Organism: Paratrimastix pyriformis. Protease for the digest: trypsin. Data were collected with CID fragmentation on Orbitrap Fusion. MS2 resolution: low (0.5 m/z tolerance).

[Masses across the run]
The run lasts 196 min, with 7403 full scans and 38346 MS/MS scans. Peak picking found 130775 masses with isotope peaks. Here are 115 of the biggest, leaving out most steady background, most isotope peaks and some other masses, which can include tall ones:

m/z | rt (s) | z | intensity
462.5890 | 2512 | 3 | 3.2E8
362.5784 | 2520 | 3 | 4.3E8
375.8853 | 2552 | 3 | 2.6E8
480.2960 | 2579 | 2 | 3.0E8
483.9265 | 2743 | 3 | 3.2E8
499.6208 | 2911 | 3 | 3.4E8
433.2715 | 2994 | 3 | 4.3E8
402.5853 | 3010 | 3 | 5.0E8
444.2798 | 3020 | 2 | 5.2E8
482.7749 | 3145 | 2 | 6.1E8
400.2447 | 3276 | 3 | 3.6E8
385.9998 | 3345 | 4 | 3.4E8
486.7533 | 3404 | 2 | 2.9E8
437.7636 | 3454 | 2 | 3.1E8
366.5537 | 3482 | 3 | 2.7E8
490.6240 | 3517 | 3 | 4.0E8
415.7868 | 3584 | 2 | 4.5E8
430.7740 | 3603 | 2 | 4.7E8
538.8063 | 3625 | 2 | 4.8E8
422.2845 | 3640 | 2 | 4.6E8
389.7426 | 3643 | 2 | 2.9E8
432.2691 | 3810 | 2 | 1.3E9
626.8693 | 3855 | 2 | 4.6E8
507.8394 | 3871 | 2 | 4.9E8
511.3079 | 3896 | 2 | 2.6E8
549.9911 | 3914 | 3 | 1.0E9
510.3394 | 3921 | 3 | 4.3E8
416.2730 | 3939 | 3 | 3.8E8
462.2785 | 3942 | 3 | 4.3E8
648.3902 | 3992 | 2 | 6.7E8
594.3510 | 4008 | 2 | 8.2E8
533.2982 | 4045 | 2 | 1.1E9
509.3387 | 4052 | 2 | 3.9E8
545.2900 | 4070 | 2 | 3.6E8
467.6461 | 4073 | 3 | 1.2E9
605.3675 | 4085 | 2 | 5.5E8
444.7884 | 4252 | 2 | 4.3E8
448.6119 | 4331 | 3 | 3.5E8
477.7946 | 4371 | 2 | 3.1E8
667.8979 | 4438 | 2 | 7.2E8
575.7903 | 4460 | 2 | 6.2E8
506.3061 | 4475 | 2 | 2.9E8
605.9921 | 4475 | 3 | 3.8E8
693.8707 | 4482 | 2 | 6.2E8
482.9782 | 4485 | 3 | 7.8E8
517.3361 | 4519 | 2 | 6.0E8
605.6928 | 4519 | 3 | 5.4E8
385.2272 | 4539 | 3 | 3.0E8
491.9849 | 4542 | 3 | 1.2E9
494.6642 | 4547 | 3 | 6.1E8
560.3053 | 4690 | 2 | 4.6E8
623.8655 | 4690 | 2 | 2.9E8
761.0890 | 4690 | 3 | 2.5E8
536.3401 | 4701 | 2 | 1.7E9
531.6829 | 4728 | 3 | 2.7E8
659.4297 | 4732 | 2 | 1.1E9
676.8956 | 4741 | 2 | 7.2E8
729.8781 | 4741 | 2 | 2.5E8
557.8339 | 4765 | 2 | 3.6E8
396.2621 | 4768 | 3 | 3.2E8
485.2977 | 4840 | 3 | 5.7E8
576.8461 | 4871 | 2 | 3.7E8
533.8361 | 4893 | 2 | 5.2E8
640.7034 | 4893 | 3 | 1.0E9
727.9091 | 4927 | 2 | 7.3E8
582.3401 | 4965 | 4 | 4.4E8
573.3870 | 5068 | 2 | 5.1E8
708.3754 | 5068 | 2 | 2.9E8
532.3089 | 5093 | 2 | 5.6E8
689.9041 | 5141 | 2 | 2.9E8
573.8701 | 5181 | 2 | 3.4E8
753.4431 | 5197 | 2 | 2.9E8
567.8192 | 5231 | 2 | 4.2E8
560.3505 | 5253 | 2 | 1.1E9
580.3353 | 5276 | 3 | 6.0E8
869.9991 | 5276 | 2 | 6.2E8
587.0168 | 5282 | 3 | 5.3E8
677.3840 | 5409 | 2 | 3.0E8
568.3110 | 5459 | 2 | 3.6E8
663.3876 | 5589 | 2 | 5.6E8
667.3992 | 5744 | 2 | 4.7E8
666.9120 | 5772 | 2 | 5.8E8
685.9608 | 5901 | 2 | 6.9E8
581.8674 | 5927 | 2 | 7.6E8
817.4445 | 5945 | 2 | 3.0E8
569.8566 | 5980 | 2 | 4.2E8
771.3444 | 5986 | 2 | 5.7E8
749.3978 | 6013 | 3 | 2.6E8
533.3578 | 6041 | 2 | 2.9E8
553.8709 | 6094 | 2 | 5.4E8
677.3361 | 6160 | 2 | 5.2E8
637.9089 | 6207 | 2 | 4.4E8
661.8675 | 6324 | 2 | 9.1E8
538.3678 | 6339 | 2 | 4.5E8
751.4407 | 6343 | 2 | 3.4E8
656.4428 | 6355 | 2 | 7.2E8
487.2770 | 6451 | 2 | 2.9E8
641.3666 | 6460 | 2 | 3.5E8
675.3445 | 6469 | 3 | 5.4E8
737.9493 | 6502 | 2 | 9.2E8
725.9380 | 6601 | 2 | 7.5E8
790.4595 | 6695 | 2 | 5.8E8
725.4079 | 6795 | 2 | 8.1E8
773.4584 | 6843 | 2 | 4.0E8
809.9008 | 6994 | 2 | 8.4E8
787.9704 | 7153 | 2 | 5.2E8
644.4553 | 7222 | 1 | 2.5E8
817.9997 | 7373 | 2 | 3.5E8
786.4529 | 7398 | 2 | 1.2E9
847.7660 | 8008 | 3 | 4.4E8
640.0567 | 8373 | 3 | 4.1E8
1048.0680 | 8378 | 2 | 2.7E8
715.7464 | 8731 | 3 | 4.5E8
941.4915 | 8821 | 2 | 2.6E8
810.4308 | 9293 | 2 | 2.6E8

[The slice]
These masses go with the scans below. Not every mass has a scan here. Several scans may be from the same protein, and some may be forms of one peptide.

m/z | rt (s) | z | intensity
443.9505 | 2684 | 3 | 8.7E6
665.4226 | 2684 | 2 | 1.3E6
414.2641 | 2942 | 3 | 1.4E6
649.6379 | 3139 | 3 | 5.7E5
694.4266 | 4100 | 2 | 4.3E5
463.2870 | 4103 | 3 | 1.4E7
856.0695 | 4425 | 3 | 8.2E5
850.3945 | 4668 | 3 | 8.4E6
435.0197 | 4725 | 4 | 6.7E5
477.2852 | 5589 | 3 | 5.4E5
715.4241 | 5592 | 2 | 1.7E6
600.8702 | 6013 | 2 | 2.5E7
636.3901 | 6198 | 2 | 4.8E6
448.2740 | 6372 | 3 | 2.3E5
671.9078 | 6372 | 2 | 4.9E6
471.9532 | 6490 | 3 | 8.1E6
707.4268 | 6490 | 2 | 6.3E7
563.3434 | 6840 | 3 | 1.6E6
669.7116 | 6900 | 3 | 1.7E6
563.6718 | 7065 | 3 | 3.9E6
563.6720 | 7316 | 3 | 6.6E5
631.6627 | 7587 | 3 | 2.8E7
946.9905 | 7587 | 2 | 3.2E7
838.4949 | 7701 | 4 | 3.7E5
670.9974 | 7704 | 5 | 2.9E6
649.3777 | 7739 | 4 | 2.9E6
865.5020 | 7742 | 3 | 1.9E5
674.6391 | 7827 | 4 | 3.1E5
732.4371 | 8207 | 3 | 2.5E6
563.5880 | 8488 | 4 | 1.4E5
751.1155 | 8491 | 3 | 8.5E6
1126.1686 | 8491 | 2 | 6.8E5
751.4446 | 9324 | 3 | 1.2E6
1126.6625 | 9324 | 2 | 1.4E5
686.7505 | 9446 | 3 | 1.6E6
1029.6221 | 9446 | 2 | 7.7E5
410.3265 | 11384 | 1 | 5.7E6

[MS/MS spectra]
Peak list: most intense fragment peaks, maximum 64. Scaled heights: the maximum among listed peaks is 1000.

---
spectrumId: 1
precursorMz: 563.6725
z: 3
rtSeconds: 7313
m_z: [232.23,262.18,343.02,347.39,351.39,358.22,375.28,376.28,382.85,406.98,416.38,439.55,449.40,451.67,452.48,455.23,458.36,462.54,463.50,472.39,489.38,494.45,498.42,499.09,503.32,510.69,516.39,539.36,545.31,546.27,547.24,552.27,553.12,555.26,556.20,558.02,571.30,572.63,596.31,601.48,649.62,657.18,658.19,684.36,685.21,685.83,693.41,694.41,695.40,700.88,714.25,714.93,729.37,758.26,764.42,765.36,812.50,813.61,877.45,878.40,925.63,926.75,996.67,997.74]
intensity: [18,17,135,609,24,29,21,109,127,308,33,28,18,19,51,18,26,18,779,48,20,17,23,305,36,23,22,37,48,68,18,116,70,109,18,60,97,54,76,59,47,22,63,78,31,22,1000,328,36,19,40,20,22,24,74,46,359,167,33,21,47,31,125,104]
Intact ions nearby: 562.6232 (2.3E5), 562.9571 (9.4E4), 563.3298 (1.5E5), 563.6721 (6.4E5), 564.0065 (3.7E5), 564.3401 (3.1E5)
Candidates:
1) (tmt)-LN(deam)LLQLAPGGHLGR [95%]
What each peak is:
347.39 y7^2
382.85 y8^2
406.98 b5^2
458.36 b2
463.50 b6^2
499.09 b7^2
503.32 y10^2
539.36 y5
571.30 b3
596.31 y6
684.36 b4
685.21 b4 isotope
693.41 y7
694.41 y7 isotope
729.37 b12^2
764.42 y8
765.36 y8 isotope
812.50 b5
813.61 b5 isotope
877.45 y9
878.40 y9 isotope
925.63 b6
926.75 b6 isotope
996.67 b7

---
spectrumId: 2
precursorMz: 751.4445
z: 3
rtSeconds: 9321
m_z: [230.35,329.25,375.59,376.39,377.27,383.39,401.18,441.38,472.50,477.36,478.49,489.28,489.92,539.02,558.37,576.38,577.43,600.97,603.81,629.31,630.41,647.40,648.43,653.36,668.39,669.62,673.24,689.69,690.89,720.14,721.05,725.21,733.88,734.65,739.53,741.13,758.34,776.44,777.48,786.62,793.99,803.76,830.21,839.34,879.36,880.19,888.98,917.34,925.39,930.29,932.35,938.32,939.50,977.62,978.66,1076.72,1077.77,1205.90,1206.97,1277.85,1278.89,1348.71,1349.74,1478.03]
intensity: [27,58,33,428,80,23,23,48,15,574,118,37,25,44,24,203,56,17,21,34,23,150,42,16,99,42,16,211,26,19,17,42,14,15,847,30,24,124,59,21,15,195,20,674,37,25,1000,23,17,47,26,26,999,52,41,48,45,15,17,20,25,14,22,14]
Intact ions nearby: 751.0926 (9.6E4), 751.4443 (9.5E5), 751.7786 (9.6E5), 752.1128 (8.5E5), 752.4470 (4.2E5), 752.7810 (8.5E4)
Candidates:
1) (tmt)-VPEIPLVVQ(deam)DGVEAVTK(tmt) [90%]
What each peak is:
329.25 b1
376.39 y1
377.27 y1 isotope
477.36 y2
478.49 y2 isotope
539.02 b8^2
558.37 y3-H2O
576.38 y3
577.43 y3 isotope
647.40 y4
648.43 y4 isotope
668.39 b4
689.69 b11^2
776.44 y5
777.48 y5 isotope
803.76 b13^2
839.34 b14^2
888.98 b15^2
939.50 b16^2
977.62 b7
978.66 b7 isotope
1076.72 b8

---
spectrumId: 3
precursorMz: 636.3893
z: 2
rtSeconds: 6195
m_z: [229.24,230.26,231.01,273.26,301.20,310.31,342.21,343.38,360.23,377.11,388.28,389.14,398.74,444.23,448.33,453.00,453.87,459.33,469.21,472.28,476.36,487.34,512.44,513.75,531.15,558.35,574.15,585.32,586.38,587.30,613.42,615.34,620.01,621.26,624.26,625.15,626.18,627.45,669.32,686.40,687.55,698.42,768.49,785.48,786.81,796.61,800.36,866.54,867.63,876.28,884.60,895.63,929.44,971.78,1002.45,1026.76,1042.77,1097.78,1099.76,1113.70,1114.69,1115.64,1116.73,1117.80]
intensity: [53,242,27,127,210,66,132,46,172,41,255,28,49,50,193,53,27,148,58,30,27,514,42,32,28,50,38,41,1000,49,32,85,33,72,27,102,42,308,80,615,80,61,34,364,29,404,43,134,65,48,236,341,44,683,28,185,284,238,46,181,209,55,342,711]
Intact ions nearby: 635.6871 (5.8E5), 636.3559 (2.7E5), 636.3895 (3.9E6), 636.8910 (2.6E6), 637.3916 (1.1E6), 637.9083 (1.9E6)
Candidates:
1) (tmt)-ASVVPLVMAR [99%]
What each peak is:
229.24 y2-NH3
273.26 a1
301.20 b1
360.23 y3-NH3 or a2
377.11 y3
388.28 b2
389.14 b2 isotope
459.33 a3
476.36 y4
487.34 b3
558.35 a4
586.38 b4
587.30 b4 isotope
627.45 parent-H2O^2
669.32 y6-NH3
686.40 y6
687.55 y6 isotope
785.48 y7
796.61 b6
866.54 y8-H2O
884.60 y8
895.63 b7
971.78 y9
1026.76 b8
1097.78 b9

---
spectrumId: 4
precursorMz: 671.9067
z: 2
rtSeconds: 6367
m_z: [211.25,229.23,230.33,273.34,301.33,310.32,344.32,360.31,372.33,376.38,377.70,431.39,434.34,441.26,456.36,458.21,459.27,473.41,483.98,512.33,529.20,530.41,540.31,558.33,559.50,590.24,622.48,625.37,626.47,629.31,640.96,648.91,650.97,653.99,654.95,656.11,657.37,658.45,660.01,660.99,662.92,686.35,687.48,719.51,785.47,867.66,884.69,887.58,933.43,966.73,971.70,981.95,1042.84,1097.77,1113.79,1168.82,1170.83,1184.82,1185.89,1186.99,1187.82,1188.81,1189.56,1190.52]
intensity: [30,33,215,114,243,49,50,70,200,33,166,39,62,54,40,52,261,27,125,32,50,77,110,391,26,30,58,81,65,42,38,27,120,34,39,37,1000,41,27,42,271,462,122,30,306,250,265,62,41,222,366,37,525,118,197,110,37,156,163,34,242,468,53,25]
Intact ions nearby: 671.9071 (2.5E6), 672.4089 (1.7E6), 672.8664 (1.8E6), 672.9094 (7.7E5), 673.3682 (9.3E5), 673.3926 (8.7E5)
Relative to scan 3, this peptide measures about 71.03 Da heavier. Shared peaks include scan 3's b1, y6, y7, y8 and y9. Shifted by that mass: that scan's b3 to 558.33 (b4 here), b4 to 657.37 (b5 here), b6 to 867.66 (b7 here), b7 to 966.73 (b8 here), b8 to 1097.77 (b9 here).
Candidates:
1) (tmt)-AASVVPLVMAR [99%]
What each peak is:
229.23 y2-NH3
273.34 a1
301.33 b1
344.32 a2
360.31 y3-NH3
372.33 b2
431.39 a3
441.26 b3-H2O
459.27 b3 or y4-NH3
530.41 a4
540.31 b4-H2O
558.33 b4
559.50 b4 isotope
657.37 b5
658.45 b5 isotope
662.92 parent-H2O^2
686.35 y6
687.48 y6 isotope
785.47 y7
867.66 b7
884.69 y8
966.73 b8
971.70 y9
1042.84 y10
1097.77 b9
1168.82 b10

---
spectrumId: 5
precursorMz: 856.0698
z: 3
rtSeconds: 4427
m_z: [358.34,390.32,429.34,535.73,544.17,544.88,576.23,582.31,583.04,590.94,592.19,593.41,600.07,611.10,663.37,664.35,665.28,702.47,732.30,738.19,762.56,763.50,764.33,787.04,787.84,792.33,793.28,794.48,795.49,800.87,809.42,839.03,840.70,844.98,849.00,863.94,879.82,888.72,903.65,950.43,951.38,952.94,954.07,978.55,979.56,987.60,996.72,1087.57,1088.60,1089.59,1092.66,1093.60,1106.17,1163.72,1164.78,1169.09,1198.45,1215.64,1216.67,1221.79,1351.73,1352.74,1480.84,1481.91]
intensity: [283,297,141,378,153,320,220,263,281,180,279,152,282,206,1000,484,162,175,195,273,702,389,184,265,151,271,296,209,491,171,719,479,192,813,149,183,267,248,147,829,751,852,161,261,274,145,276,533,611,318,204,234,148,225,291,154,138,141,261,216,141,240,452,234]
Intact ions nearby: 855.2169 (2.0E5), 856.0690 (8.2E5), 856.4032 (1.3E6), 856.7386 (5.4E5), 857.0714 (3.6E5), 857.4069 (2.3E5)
Candidates:
1) (tmt)-QAYAVSENAGMQHSAESWGTGR [99%]
What each peak is:
358.34 b1
390.32 y4
429.34 b2
576.23 y5
592.19 b3
663.37 y6 or b4
702.47 y13^2
738.19 y14^2
762.56 b5
763.50 b5 isotope
792.33 y7
950.43 y9
978.55 b7
1087.57 y10
1092.66 b8
1163.72 b9
1215.64 y11
1351.73 b11

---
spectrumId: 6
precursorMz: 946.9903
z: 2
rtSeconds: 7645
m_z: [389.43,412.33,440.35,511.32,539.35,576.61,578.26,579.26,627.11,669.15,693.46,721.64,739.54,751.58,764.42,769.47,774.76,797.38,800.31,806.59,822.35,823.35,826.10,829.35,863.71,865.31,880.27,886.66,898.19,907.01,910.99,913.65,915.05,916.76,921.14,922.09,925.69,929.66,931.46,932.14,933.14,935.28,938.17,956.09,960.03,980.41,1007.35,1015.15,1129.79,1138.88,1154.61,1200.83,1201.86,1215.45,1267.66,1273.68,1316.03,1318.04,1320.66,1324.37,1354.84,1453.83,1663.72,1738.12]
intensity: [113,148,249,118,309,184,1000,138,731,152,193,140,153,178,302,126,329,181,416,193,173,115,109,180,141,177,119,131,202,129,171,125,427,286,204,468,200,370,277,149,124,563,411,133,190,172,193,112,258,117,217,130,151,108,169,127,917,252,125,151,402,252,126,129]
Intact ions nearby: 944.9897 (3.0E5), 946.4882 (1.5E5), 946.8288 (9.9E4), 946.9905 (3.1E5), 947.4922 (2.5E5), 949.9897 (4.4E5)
Candidates:
1) (tmt)-PLVSIFNEADGSC(cam)VR [99%]
What each peak is:
412.33 a2
440.35 b2
511.32 a3
539.35 b3
578.26 y5
579.26 y5 isotope
693.46 y6
721.64 b5-H2O
739.54 b5
764.42 y7
886.66 b6
938.17 parent-H2O^2
1007.35 y9
1129.79 b8
1154.61 y10
1200.83 b9
1267.66 y11
1316.03 b10
1354.84 y12
1453.83 y13

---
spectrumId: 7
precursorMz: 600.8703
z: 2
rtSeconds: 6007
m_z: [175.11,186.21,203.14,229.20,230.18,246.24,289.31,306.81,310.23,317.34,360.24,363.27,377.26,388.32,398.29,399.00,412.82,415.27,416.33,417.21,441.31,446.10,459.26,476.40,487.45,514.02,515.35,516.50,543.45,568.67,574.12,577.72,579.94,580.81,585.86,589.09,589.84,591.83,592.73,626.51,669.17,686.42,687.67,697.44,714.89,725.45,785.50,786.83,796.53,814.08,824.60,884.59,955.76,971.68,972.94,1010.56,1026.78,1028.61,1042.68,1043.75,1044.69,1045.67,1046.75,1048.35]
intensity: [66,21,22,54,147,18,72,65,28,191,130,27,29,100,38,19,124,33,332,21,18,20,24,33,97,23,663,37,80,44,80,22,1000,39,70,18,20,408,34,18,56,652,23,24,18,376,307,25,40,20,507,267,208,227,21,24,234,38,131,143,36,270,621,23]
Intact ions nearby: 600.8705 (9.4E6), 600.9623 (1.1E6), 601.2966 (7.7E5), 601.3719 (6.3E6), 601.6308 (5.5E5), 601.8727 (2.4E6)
Compared with scan 3, this peptide measures about 71.04 Da lighter. Recurring here: scan 3's y3, y4, y6, y7 and y8. Shifted by that mass: that scan's b2 to 317.34 (b1 here), b3 to 416.33 (b2 here), b4 to 515.35 (b3 here), b6 to 725.45 (b5 here), b7 to 824.60 (b6 here).
Candidates:
1) (tmt)-SVVPLVMAR [99%]
What each peak is:
175.11 y1
229.20 y2-NH3
246.24 y2
289.31 a1
317.34 b1
360.24 y3-NH3
377.26 y3
388.32 a2
398.29 b2-H2O
416.33 b2
417.21 b2 isotope
459.26 y4-NH3
476.40 y4
487.45 a3
515.35 b3
516.50 b3 isotope
591.83 parent-H2O^2
686.42 y6
725.45 b5
785.50 y7
824.60 b6
884.59 y8
955.76 b7
1026.78 b8

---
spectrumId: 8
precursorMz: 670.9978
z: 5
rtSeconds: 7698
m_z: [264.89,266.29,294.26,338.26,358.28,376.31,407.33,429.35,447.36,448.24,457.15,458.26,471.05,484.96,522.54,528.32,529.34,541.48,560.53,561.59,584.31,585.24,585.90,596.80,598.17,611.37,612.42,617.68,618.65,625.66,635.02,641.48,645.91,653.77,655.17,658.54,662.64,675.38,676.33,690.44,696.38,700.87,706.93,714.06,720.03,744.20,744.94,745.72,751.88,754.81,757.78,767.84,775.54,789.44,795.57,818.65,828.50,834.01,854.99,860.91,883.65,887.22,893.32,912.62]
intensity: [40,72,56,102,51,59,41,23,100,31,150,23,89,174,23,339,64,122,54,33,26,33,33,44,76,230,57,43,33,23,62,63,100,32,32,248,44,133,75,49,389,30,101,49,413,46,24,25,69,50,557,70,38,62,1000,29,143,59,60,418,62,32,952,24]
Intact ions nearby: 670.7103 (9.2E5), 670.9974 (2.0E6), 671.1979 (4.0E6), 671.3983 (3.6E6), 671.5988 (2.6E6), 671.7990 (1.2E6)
Candidates:
1) (tmt)-QVAM(ox)PPVLLAPIRPDIVHFVHTNLAK(tmt) [99%]
What each peak is:
376.31 y1
447.36 y2
448.24 y2 isotope
457.15 b2
458.26 b2 isotope
484.96 b7^2
528.32 b3
529.34 b3 isotope
541.48 b8^2
560.53 y3
675.38 b4
676.33 b4 isotope
696.38 y16^3
720.03 y17^3
757.78 y18^3
775.54 y5
795.57 y19^3
828.50 y20^3
860.91 y13^2 or y21^3
893.32 b22^3 or y22^3
912.62 y6

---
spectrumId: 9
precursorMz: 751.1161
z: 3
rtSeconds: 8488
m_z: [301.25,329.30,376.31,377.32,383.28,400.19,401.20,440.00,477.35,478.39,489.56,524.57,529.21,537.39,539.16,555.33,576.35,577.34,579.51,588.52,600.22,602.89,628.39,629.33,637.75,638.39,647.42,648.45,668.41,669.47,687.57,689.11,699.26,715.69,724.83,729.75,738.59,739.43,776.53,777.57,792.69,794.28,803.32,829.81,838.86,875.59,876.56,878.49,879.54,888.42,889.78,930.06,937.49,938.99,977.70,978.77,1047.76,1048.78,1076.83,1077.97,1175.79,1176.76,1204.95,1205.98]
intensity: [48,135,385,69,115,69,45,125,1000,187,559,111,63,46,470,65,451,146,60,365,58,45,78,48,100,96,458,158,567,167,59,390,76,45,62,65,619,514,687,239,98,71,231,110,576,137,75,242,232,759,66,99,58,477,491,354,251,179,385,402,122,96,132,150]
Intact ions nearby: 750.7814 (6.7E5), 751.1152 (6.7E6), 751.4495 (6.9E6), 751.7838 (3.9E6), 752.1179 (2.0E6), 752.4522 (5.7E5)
Against scan 2, this peptide measures about 0.99 Da lighter. Shared peaks include scan 2's b8^2, b13^2, b14^2, y1, y2, y3, y4 and y5.
Candidates:
1) (tmt)-VPEIPLVVQDGVEAVTK(tmt) [99%]
What each peak is:
301.25 a1
329.30 b1
376.31 y1
377.32 y1 isotope
383.28 b5^2
440.00 b6^2
477.35 y2
478.39 y2 isotope
524.57 y8^2
537.39 b3-H2O
539.16 b8^2
555.33 b3
576.35 y3
577.34 y3 isotope
579.51 y9-H2O^2
588.52 y9^2
602.89 b9^2
637.75 y10^2
647.42 y4
648.45 y4 isotope
668.41 b4
669.47 b4 isotope
687.57 y11^2
689.11 b11^2
738.59 b12^2
776.53 y5
777.57 y5 isotope
792.69 y13^2
803.32 b13^2
838.86 b14^2
875.59 y6
876.56 y6 isotope
878.49 b6
888.42 b15^2
938.99 b16^2
977.70 b7
978.77 b7 isotope
1047.76 y8
1048.78 y8 isotope
1076.83 b8
1175.79 y9
1176.76 y9 isotope

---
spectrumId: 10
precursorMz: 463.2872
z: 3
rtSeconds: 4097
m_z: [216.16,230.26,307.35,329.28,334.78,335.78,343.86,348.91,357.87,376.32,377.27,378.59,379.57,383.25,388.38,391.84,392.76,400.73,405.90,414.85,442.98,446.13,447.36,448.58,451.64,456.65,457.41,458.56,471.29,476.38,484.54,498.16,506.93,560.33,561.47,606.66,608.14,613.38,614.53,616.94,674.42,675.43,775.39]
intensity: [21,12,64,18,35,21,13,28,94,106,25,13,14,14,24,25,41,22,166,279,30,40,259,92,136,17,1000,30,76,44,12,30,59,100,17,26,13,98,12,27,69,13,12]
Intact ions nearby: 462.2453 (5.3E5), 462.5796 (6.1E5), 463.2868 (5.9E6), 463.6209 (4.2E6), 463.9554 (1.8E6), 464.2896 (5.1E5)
Against scan 8, this peptide measures about 1963.11 Da lighter. Recurring here: that scan's y1, y2 and y3.
Candidates:
1) (tmt)-FVHTNLAK(tmt) [99%]
What each peak is:
307.35 b3^2
357.87 b4^2
376.32 y1
377.27 b1
388.38 y5^2
405.90 b5-H2O^2
414.85 b5^2
447.36 y2
471.29 b6^2
476.38 b2
560.33 y3
561.47 y3 isotope
613.38 b3
614.53 b3 isotope
674.42 y4
675.43 y4 isotope

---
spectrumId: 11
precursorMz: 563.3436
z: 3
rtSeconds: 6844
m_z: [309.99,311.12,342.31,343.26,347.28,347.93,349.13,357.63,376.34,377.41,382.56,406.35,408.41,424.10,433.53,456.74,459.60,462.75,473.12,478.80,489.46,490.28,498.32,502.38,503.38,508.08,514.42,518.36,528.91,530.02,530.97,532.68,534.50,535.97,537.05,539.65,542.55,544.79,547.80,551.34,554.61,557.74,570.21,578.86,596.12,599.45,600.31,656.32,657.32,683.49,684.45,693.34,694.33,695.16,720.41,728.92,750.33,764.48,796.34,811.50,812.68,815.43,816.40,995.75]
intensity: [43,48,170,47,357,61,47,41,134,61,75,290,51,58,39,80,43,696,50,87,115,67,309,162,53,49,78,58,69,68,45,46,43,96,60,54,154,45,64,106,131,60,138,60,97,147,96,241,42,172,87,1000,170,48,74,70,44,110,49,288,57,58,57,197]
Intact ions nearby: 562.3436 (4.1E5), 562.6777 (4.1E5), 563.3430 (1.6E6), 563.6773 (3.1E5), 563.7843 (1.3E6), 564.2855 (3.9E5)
Against scan 1, this peptide measures about 0.99 Da lighter. Shared peaks include scan 1's b12^2, y6, y7, y7^2 and y8.
Candidates:
1) (tmt)-LNLLQLAPGGHLGR [99%]
What each peak is:
342.31 b4^2
347.28 y7^2
406.35 b5^2
462.75 b6^2
489.46 b7-H2O^2
498.32 b7^2
570.21 b3
596.12 y6
683.49 b4
684.45 b4 isotope
693.34 y7
694.33 y7 isotope
728.92 b12^2
764.48 y8
811.50 b5
812.68 b5 isotope
995.75 b7

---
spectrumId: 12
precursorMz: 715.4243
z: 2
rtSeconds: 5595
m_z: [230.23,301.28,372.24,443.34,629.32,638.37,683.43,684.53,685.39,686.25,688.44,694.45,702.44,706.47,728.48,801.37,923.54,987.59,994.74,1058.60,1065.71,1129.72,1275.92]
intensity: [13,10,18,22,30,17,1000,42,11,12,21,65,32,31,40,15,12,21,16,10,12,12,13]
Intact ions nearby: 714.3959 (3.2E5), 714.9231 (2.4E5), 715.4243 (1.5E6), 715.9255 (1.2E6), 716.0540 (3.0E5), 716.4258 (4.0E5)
Candidates:
1) (tmt)-AAASVVPLVM(ox)AR [90%]
What each peak is:
301.28 b1
372.24 b2
443.34 b3
629.32 b5
702.44 y6
706.47 parent-H2O^2
728.48 b6
987.59 y9

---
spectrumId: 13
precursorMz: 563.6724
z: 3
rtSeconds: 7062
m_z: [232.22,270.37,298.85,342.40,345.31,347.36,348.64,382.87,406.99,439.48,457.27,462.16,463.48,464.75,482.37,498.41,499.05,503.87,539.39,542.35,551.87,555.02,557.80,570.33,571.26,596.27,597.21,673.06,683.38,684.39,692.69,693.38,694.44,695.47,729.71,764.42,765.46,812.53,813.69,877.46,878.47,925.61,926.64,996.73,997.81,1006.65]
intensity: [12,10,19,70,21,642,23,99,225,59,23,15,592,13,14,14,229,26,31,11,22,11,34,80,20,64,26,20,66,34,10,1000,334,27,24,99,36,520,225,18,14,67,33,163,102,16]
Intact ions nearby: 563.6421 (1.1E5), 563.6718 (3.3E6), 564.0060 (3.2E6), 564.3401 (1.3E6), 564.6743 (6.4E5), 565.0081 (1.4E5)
The same precursor as scan 1, but 4 min earlier. A modification may sit on another residue here, which would move the fragments between the two sites. The peaks in common include scan 1's b12^2, y5, y6, y7, y7^2, y8, y8^2 and y9.
Candidates:
1) (tmt)-LNLLQ(deam)LAPGGHLGR [99%]
What each peak is:
345.31 y3
347.36 y7^2
382.87 y8^2
406.99 b5^2
457.27 b2
463.48 b6^2
499.05 b7^2
503.87 y10^2
539.39 y5
557.80 parent-H2O^3
570.33 b3
571.26 b3 isotope
596.27 y6
597.21 y6 isotope
673.06 b11^2
683.38 b4
684.39 b4 isotope
693.38 y7
694.44 y7 isotope
729.71 b12^2
764.42 y8
765.46 y8 isotope
812.53 b5
813.69 b5 isotope
877.46 y9
925.61 b6
926.64 b6 isotope
996.73 b7
997.81 b7 isotope

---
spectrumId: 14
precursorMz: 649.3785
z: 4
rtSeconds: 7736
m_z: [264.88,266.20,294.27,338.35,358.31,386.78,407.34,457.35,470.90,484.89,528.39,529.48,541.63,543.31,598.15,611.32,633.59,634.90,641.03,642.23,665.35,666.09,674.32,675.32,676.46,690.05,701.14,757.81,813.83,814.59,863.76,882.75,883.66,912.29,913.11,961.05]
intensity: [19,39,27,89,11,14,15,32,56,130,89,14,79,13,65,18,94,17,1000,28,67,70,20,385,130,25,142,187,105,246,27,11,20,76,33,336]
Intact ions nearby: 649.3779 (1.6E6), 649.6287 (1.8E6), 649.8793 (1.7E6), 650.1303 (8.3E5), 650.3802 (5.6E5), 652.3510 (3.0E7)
Against scan 8, this peptide measures about 756.47 Da lighter. The peaks in common include that scan's b2, b3, b4 and b7^2.
Candidates:
1) (tmt)-QVAM(ox)PPVLLAPIRPDIVHFVH [99%]
What each peak is:
338.35 b4^2
358.31 b1
457.35 b2
484.89 b7^2
528.39 b3
529.48 b3 isotope
633.59 b10^2
641.03 y17^3
665.35 y11^2
675.32 b4
676.46 b4 isotope
690.05 y18^3
701.14 y12^2
757.81 y13^2
813.83 y14^2 or b20^3
863.76 y15^2
912.29 y16^2
961.05 y17^2

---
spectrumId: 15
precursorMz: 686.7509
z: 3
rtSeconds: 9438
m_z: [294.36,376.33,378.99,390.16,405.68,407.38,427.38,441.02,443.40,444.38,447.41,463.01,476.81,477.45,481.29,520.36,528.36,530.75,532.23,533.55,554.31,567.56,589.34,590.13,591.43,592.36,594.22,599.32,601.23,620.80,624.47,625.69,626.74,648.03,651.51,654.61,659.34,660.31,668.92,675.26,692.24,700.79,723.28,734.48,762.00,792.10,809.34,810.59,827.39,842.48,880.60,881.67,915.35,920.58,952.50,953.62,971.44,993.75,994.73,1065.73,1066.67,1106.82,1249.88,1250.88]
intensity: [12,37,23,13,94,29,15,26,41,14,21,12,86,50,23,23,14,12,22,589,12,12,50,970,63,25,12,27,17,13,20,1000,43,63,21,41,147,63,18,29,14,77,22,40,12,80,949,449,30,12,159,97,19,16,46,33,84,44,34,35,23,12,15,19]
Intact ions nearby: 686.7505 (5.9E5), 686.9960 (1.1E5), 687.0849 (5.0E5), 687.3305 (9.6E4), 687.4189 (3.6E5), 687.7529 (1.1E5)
Candidates:
1) (tmt)-QVAMPPVLLAPIRPDIV [99%]
What each peak is:
405.68 y7^2
441.02 y8^2
443.40 y4
444.38 y4 isotope
476.81 b7^2
533.55 b8^2
590.13 b9^2
599.32 y5
625.69 b10^2
659.34 b4
660.31 b4 isotope
700.79 y13^2
809.34 y7
880.60 y8
881.67 y8 isotope
952.50 b7
953.62 b7 isotope
971.44 b16^2
993.75 y9
994.73 y9 isotope
1065.73 b8
1066.67 b8 isotope

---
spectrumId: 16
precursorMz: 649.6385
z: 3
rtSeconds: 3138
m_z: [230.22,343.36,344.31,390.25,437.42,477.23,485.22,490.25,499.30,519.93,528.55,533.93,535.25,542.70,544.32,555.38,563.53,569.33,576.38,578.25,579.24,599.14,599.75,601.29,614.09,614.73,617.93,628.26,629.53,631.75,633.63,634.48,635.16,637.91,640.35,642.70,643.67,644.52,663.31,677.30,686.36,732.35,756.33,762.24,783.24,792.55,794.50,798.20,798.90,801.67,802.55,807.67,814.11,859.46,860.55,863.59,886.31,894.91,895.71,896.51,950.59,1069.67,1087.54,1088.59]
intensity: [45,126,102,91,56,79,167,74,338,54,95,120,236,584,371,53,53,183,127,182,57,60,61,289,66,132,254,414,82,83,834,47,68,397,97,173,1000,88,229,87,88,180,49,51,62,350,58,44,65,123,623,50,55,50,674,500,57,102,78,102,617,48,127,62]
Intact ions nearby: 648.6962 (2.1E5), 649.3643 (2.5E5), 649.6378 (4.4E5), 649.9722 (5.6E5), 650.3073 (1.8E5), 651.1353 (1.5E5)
Compared with scan 5, the neutral mass is about 619.29 Da lighter. Shared peaks include that scan's y4, y5, y7, y9 and y10. Moved by the same mass: scan 5's b11 to 732.35 (b5 here).
Candidates:
1) (tmt)-ENAGMQHSAESWGTGR [99%]
What each peak is:
390.25 y4
499.30 b7^2
533.93 b8-H2O^2
542.70 b8^2
544.32 b3 or y10^2
569.33 b9-H2O^2
576.38 y5
578.25 b9^2
601.29 b4
642.70 b10^2
643.67 parent-H2O^3
663.31 y6
677.30 b11-H2O^2
686.36 b11^2
732.35 b5
792.55 y7
798.90 b13-H2O^2
860.55 b6
863.59 y8
950.59 y9
1087.54 y10
1088.59 y10 isotope

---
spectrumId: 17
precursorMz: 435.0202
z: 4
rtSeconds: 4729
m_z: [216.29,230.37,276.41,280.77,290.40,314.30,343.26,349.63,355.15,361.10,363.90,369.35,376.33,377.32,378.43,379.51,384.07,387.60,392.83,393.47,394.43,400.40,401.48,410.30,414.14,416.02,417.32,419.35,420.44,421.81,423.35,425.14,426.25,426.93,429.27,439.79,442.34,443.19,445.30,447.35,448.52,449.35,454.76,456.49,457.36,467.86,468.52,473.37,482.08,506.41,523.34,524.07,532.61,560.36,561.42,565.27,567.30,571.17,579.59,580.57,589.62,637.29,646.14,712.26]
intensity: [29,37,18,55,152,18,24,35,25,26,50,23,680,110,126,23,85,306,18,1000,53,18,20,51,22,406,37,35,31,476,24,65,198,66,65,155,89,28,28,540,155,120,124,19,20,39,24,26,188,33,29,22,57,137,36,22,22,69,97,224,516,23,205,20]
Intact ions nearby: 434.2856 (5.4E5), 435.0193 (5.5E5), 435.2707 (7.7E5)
Compared with scan 10, this peptide measures about 349.21 Da heavier. Recurring here: scan 10's y1, y2 and y3. Shifted by that mass, divided by the ion's charge: scan 10's b3^2 to 482.08 (b6^2 here), b5^2 to 589.62 (b8^2 here), b6^2 to 646.14 (b9^2 here).
Candidates:
1) (tmt)-IVHFVHTNLAK(tmt) [99%]
What each peak is:
290.40 b3^2
343.26 b1
376.33 y1
377.32 y1 isotope
393.47 b8^3
442.34 b2
443.19 b2 isotope
447.35 y2
448.52 y2 isotope
454.76 b10^3
482.08 b6^2
506.41 y7^2
560.36 y3
589.62 b8^2
646.14 b9^2

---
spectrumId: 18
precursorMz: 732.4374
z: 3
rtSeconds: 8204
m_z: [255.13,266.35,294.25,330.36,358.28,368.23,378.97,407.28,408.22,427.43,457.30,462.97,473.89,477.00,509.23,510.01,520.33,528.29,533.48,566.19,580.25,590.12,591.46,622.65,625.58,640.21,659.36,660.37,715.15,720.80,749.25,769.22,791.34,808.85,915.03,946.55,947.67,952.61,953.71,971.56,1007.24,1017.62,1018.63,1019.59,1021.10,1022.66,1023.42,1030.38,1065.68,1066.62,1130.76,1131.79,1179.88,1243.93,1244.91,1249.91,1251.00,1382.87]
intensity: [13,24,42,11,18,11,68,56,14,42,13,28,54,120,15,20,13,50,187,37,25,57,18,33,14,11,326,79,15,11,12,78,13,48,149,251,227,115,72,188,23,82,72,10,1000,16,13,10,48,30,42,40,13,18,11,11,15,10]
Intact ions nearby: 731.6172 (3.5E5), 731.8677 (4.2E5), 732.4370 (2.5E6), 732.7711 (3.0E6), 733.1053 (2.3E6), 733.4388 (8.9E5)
Against scan 15, the neutral mass is about 137.06 Da heavier. The peaks in common include scan 15's b4, b7, b7^2, b8, b8^2, b9^2 and b16^2. Shifted by that mass, divided by the ion's charge: that scan's y4 to 580.25 (y5 here), y7 to 946.55 (y8 here), y7^2 to 473.89 (y8^2 here), y8 to 1017.62 (y9 here), y9 to 1130.76 (y10 here).
Candidates:
1) (tmt)-QVAMPPVLLAPIRPDIVH [99%]
What each peak is:
358.28 b1
473.89 y8^2
477.00 b7^2
528.29 b3
533.48 b8^2
580.25 y5
590.12 b9^2
622.65 y11^2
659.36 b4
660.37 b4 isotope
769.22 y14^2
915.03 b15^2
946.55 y8
952.61 b7
953.71 b7 isotope
971.56 b16^2
1017.62 y9
1021.10 b17^2
1065.68 b8
1066.62 b8 isotope
1130.76 y10

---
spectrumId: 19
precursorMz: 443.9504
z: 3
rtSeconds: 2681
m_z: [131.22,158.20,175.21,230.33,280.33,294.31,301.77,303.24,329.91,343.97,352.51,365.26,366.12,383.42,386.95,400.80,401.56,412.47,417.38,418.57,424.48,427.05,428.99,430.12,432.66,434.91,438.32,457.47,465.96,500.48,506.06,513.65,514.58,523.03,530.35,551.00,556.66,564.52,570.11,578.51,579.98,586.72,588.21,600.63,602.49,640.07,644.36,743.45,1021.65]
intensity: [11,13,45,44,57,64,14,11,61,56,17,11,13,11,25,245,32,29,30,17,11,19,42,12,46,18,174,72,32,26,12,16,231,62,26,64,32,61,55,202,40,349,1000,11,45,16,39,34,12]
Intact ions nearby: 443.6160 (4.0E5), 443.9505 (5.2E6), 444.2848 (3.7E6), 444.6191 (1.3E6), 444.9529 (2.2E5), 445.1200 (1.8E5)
Candidates:
1) (tmt)-K(tmt)VNINQR [99%]
What each peak is:
175.21 y1
294.31 b1^2
343.97 b2^2
400.80 b3^2
417.38 y3
438.32 parent-H2O^3
457.47 b4^2
514.58 b5^2
530.35 y4
578.51 b6^2
644.36 y5
743.45 y6

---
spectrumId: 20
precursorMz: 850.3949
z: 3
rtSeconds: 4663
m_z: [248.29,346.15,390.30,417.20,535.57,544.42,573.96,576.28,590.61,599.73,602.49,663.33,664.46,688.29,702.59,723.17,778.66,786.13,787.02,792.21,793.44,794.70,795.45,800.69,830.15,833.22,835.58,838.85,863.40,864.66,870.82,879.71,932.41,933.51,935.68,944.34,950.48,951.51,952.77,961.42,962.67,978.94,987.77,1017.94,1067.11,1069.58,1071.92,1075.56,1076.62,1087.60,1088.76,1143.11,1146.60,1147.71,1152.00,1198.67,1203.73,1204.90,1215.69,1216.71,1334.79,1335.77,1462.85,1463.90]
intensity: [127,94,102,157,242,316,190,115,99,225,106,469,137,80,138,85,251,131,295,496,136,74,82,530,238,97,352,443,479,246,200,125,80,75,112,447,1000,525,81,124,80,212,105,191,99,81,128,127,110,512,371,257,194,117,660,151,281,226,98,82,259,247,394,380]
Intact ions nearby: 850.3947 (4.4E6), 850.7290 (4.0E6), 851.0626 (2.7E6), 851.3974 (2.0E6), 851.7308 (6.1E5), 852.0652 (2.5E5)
Compared with scan 5, this peptide measures about 17.02 Da lighter. Shared peaks include that scan's y4, y5, y7, y9, y10, y11 and y13^2. Shifted by that mass: scan 5's b8 to 1075.56, b9 to 1146.60, b11 to 1334.79.
Candidates:
1) (tmt)-QAYAVSEN(-nh3)AGMQHSAESWGTGR [55%]
2) (tmt)-Q(-nh3)AYAVSENAGMQHSAESWGTGR [20%]
3) something else [25%]
What each peak is, taking the likeliest candidate:
390.30 y4
544.42 y10^2
576.28 y5
602.49 b10^2
663.33 y6 or b4
702.59 y13^2
723.17 b12-H2O^2
792.21 y7
800.69 b13^2
863.40 y8
879.71 b15^2
932.41 y9-H2O
944.34 y18^2 or b16^2
950.48 y9
951.51 y9 isotope
987.77 b17^2
1069.58 y10-H2O
1075.56 b8
1076.62 b8 isotope
1087.60 y10
1088.76 y10 isotope
1146.60 b9
1147.71 b9 isotope
1203.73 b10
1204.90 b10 isotope
1215.69 y11
1216.71 y11 isotope
1334.79 b11
1335.77 b11 isotope
1462.85 b12
1463.90 b12 isotope

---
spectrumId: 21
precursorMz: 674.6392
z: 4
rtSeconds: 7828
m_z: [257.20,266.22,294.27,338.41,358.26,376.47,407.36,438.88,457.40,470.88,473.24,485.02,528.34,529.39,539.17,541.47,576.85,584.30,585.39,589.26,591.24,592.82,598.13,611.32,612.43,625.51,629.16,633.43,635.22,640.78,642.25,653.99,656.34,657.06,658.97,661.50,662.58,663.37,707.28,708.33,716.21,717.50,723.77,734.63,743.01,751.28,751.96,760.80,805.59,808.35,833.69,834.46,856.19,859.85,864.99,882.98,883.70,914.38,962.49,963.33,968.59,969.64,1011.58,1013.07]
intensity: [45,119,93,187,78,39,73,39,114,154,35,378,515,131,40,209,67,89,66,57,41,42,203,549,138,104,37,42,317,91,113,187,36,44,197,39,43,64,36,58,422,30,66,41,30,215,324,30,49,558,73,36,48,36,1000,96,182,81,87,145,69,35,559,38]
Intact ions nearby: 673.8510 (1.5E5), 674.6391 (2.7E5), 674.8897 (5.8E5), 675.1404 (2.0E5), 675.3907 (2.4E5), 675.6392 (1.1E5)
Compared with scan 14, this peptide measures about 101.04 Da heavier. Shared peaks include that scan's b1, b2 and b3. Moved by the same mass, divided by the ion's charge: scan 14's y11^2 to 716.21 (y12^2 here), y12^2 to 751.28 (y13^2 here), y13^2 to 808.35 (y14^2 here), y15^2 to 914.38 (y16^2 here), y16^2 to 962.49 (y17^2 here).
Candidates:
1) (tmt)-QVAM(ox)PPVLLAPIRPDIVHFVHT [98%]
What each peak is:
257.20 y2
358.26 b1
457.40 b2
528.34 b3
529.39 b3 isotope
541.47 b8^2
598.13 b9^2
611.32 y10^2
642.25 y17^3
716.21 y12^2
751.28 y13^2
808.35 y14^2
864.99 b14^2 or y15^2
914.38 y16^2
962.49 y17^2
968.59 b7
969.64 b7 isotope
1011.58 y18^2

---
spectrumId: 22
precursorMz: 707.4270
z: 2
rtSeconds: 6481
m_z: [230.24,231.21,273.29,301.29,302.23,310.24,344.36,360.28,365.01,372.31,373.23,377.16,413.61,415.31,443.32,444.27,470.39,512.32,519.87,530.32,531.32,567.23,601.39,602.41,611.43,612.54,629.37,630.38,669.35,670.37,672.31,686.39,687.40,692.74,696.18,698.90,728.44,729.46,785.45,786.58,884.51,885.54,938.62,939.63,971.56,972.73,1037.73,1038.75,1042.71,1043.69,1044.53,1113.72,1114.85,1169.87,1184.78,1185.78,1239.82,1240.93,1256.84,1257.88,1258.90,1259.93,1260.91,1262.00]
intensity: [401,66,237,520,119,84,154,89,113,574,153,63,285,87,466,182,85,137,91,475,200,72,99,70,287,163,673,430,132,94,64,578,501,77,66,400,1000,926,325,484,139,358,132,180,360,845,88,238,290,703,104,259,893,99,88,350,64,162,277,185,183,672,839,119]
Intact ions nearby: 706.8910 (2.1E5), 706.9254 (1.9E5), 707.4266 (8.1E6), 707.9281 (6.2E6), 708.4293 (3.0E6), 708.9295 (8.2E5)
Compared with scan 12, the neutral mass is about 15.99 Da lighter. The peaks in common include scan 12's b1, b2, b3, b5 and b6. Shifted by that mass: scan 12's y6 to 686.39, y9 to 971.56.
Candidates:
1) (tmt)-AAASVVPLVMAR [99%]
What each peak is:
273.29 a1
301.29 b1
372.31 b2
373.23 b2 isotope
377.16 y3
415.31 a3
443.32 b3
444.27 b3 isotope
512.32 b4-H2O
530.32 b4
531.32 b4 isotope
601.39 a5
611.43 b5-H2O
629.37 b5
669.35 y6-NH3
686.39 y6
698.90 parent-H2O^2
728.44 b6
785.45 y7
884.51 y8
938.62 b8
971.56 y9
1037.73 b9
1042.71 y10
1113.72 y11
1239.82 b11

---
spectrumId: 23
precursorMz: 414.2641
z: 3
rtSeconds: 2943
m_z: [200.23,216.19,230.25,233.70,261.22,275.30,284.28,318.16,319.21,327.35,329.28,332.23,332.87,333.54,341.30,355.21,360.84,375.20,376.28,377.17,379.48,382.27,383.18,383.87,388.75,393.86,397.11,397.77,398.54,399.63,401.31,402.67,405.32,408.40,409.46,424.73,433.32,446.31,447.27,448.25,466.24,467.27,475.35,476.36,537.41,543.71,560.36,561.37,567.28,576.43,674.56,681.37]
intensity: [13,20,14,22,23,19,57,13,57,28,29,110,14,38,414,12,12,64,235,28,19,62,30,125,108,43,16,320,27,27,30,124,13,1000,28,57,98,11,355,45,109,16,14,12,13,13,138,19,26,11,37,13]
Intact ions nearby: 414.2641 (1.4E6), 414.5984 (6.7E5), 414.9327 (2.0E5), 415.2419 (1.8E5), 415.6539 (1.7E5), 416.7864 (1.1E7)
Relative to scan 10, the neutral mass is about 147.07 Da lighter. Shared peaks include scan 10's y1, y2, y3 and y4. Shifted by that mass, divided by the ion's charge: scan 10's b2 to 329.28 (b1 here), b3 to 466.24 (b2 here), b3^2 to 233.70 (b2^2 here), b4^2 to 284.28 (b3^2 here), b5^2 to 341.30 (b4^2 here).
Candidates:
1) (tmt)-VHTNLAK(tmt) [99%]
What each peak is:
233.70 b2^2
284.28 b3^2
329.28 b1
332.23 b4-H2O^2
341.30 b4^2
376.28 y1
377.17 y1 isotope
397.77 b5^2
408.40 parent-H2O^3
433.32 b6^2
447.27 y2
466.24 b2
467.27 b2 isotope
560.36 y3
561.37 y3 isotope
567.28 b3
674.56 y4

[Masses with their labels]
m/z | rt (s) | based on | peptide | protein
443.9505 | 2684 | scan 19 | (tmt)-K(tmt)VNINQR | 60S ribosomal protein L4-B (A0ABQ8UQ40)
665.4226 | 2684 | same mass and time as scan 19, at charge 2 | (tmt)-K(tmt)VNINQR | 60S ribosomal protein L4-B (A0ABQ8UQ40)
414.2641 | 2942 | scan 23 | (tmt)-VHTNLAK(tmt) | 60S ribosomal protein L4-B (A0ABQ8UQ40)
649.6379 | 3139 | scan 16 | (tmt)-ENAGMQHSAESWGTGR | 60S ribosomal protein L4-B (A0ABQ8UQ40)
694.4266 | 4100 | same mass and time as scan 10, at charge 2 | (tmt)-FVHTNLAK(tmt) | 60S ribosomal protein L4-B (A0ABQ8UQ40)
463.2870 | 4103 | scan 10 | (tmt)-FVHTNLAK(tmt) | 60S ribosomal protein L4-B (A0ABQ8UQ40)
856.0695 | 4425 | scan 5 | (tmt)-QAYAVSENAGMQHSAESWGTGR | 60S ribosomal protein L4-B (A0ABQ8UQ40)
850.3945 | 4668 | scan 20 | (tmt)-QAYAVSEN(-nh3)AGMQHSAESWGTGR (uncertain) | 60S ribosomal protein L4-B (A0ABQ8UQ40), if the peptide is right
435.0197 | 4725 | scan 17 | (tmt)-IVHFVHTNLAK(tmt) | 60S ribosomal protein L4-B (A0ABQ8UQ40)
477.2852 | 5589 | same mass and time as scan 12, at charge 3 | (tmt)-AAASVVPLVM(ox)AR | 60S ribosomal protein L4-B (A0ABQ8UQ40)
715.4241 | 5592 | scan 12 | (tmt)-AAASVVPLVM(ox)AR | 60S ribosomal protein L4-B (A0ABQ8UQ40)
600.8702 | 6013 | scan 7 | (tmt)-SVVPLVMAR | 60S ribosomal protein L4-B (A0ABQ8UQ40)
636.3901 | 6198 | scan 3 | (tmt)-ASVVPLVMAR | 60S ribosomal protein L4-B (A0ABQ8UQ40)
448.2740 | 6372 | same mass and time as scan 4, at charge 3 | (tmt)-AASVVPLVMAR | 60S ribosomal protein L4-B (A0ABQ8UQ40)
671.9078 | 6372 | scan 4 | (tmt)-AASVVPLVMAR | 60S ribosomal protein L4-B (A0ABQ8UQ40)
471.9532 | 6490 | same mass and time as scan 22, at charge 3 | (tmt)-AAASVVPLVMAR | 60S ribosomal protein L4-B (A0ABQ8UQ40)
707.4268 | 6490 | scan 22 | (tmt)-AAASVVPLVMAR | 60S ribosomal protein L4-B (A0ABQ8UQ40)
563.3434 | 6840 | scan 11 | (tmt)-LNLLQLAPGGHLGR | 60S ribosomal protein L4-B (A0ABQ8UQ40)
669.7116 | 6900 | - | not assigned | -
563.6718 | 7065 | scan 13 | (tmt)-LNLLQ(deam)LAPGGHLGR | 60S ribosomal protein L4-B (A0ABQ8UQ40)
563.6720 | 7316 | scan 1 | (tmt)-LN(deam)LLQLAPGGHLGR | 60S ribosomal protein L4-B (A0ABQ8UQ40)
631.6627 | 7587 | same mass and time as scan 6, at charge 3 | (tmt)-PLVSIFNEADGSC(cam)VR | 60S ribosomal protein L4-B (A0ABQ8UQ40)
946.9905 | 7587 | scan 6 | (tmt)-PLVSIFNEADGSC(cam)VR | 60S ribosomal protein L4-B (A0ABQ8UQ40)
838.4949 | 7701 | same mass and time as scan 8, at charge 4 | (tmt)-QVAM(ox)PPVLLAPIRPDIVHFVHTNLAK(tmt) | 60S ribosomal protein L4-B (A0ABQ8UQ40)
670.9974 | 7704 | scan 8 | (tmt)-QVAM(ox)PPVLLAPIRPDIVHFVHTNLAK(tmt) | 60S ribosomal protein L4-B (A0ABQ8UQ40)
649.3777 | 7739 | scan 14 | (tmt)-QVAM(ox)PPVLLAPIRPDIVHFVH | 60S ribosomal protein L4-B (A0ABQ8UQ40)
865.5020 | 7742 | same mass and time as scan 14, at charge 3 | (tmt)-QVAM(ox)PPVLLAPIRPDIVHFVH | 60S ribosomal protein L4-B (A0ABQ8UQ40)
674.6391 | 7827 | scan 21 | (tmt)-QVAM(ox)PPVLLAPIRPDIVHFVHT | 60S ribosomal protein L4-B (A0ABQ8UQ40)
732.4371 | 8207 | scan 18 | (tmt)-QVAMPPVLLAPIRPDIVH | 60S ribosomal protein L4-B (A0ABQ8UQ40)
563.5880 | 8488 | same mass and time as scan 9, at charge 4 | (tmt)-VPEIPLVVQDGVEAVTK(tmt) | 60S ribosomal protein L4-B (A0ABQ8UQ40)
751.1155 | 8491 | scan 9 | (tmt)-VPEIPLVVQDGVEAVTK(tmt) | 60S ribosomal protein L4-B (A0ABQ8UQ40)
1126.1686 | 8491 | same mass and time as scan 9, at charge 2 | (tmt)-VPEIPLVVQDGVEAVTK(tmt) | 60S ribosomal protein L4-B (A0ABQ8UQ40)
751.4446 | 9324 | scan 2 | (tmt)-VPEIPLVVQ(deam)DGVEAVTK(tmt) | 60S ribosomal protein L4-B (A0ABQ8UQ40)
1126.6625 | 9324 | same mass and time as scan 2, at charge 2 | (tmt)-VPEIPLVVQ(deam)DGVEAVTK(tmt) | 60S ribosomal protein L4-B (A0ABQ8UQ40)
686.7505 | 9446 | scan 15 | (tmt)-QVAMPPVLLAPIRPDIV | 60S ribosomal protein L4-B (A0ABQ8UQ40)
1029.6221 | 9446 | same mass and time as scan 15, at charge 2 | (tmt)-QVAMPPVLLAPIRPDIV | 60S ribosomal protein L4-B (A0ABQ8UQ40)
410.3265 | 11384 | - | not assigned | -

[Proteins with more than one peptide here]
- Scans 1, 2, 3, 4, 5, 6, 7, 8, 9, 10, 11, 12, 13, 14, 15, 16, 17, 18, 19, 21, 22 and 23: 18 peptides of 60S ribosomal protein L4-B (PAPYR_3199, A0ABQ8UQ40). These scans cover residues 592-632, 636-657, 700-706, 715-726, 733-749 and 821-834 of its 936 residues. Scan 20 may belong here too.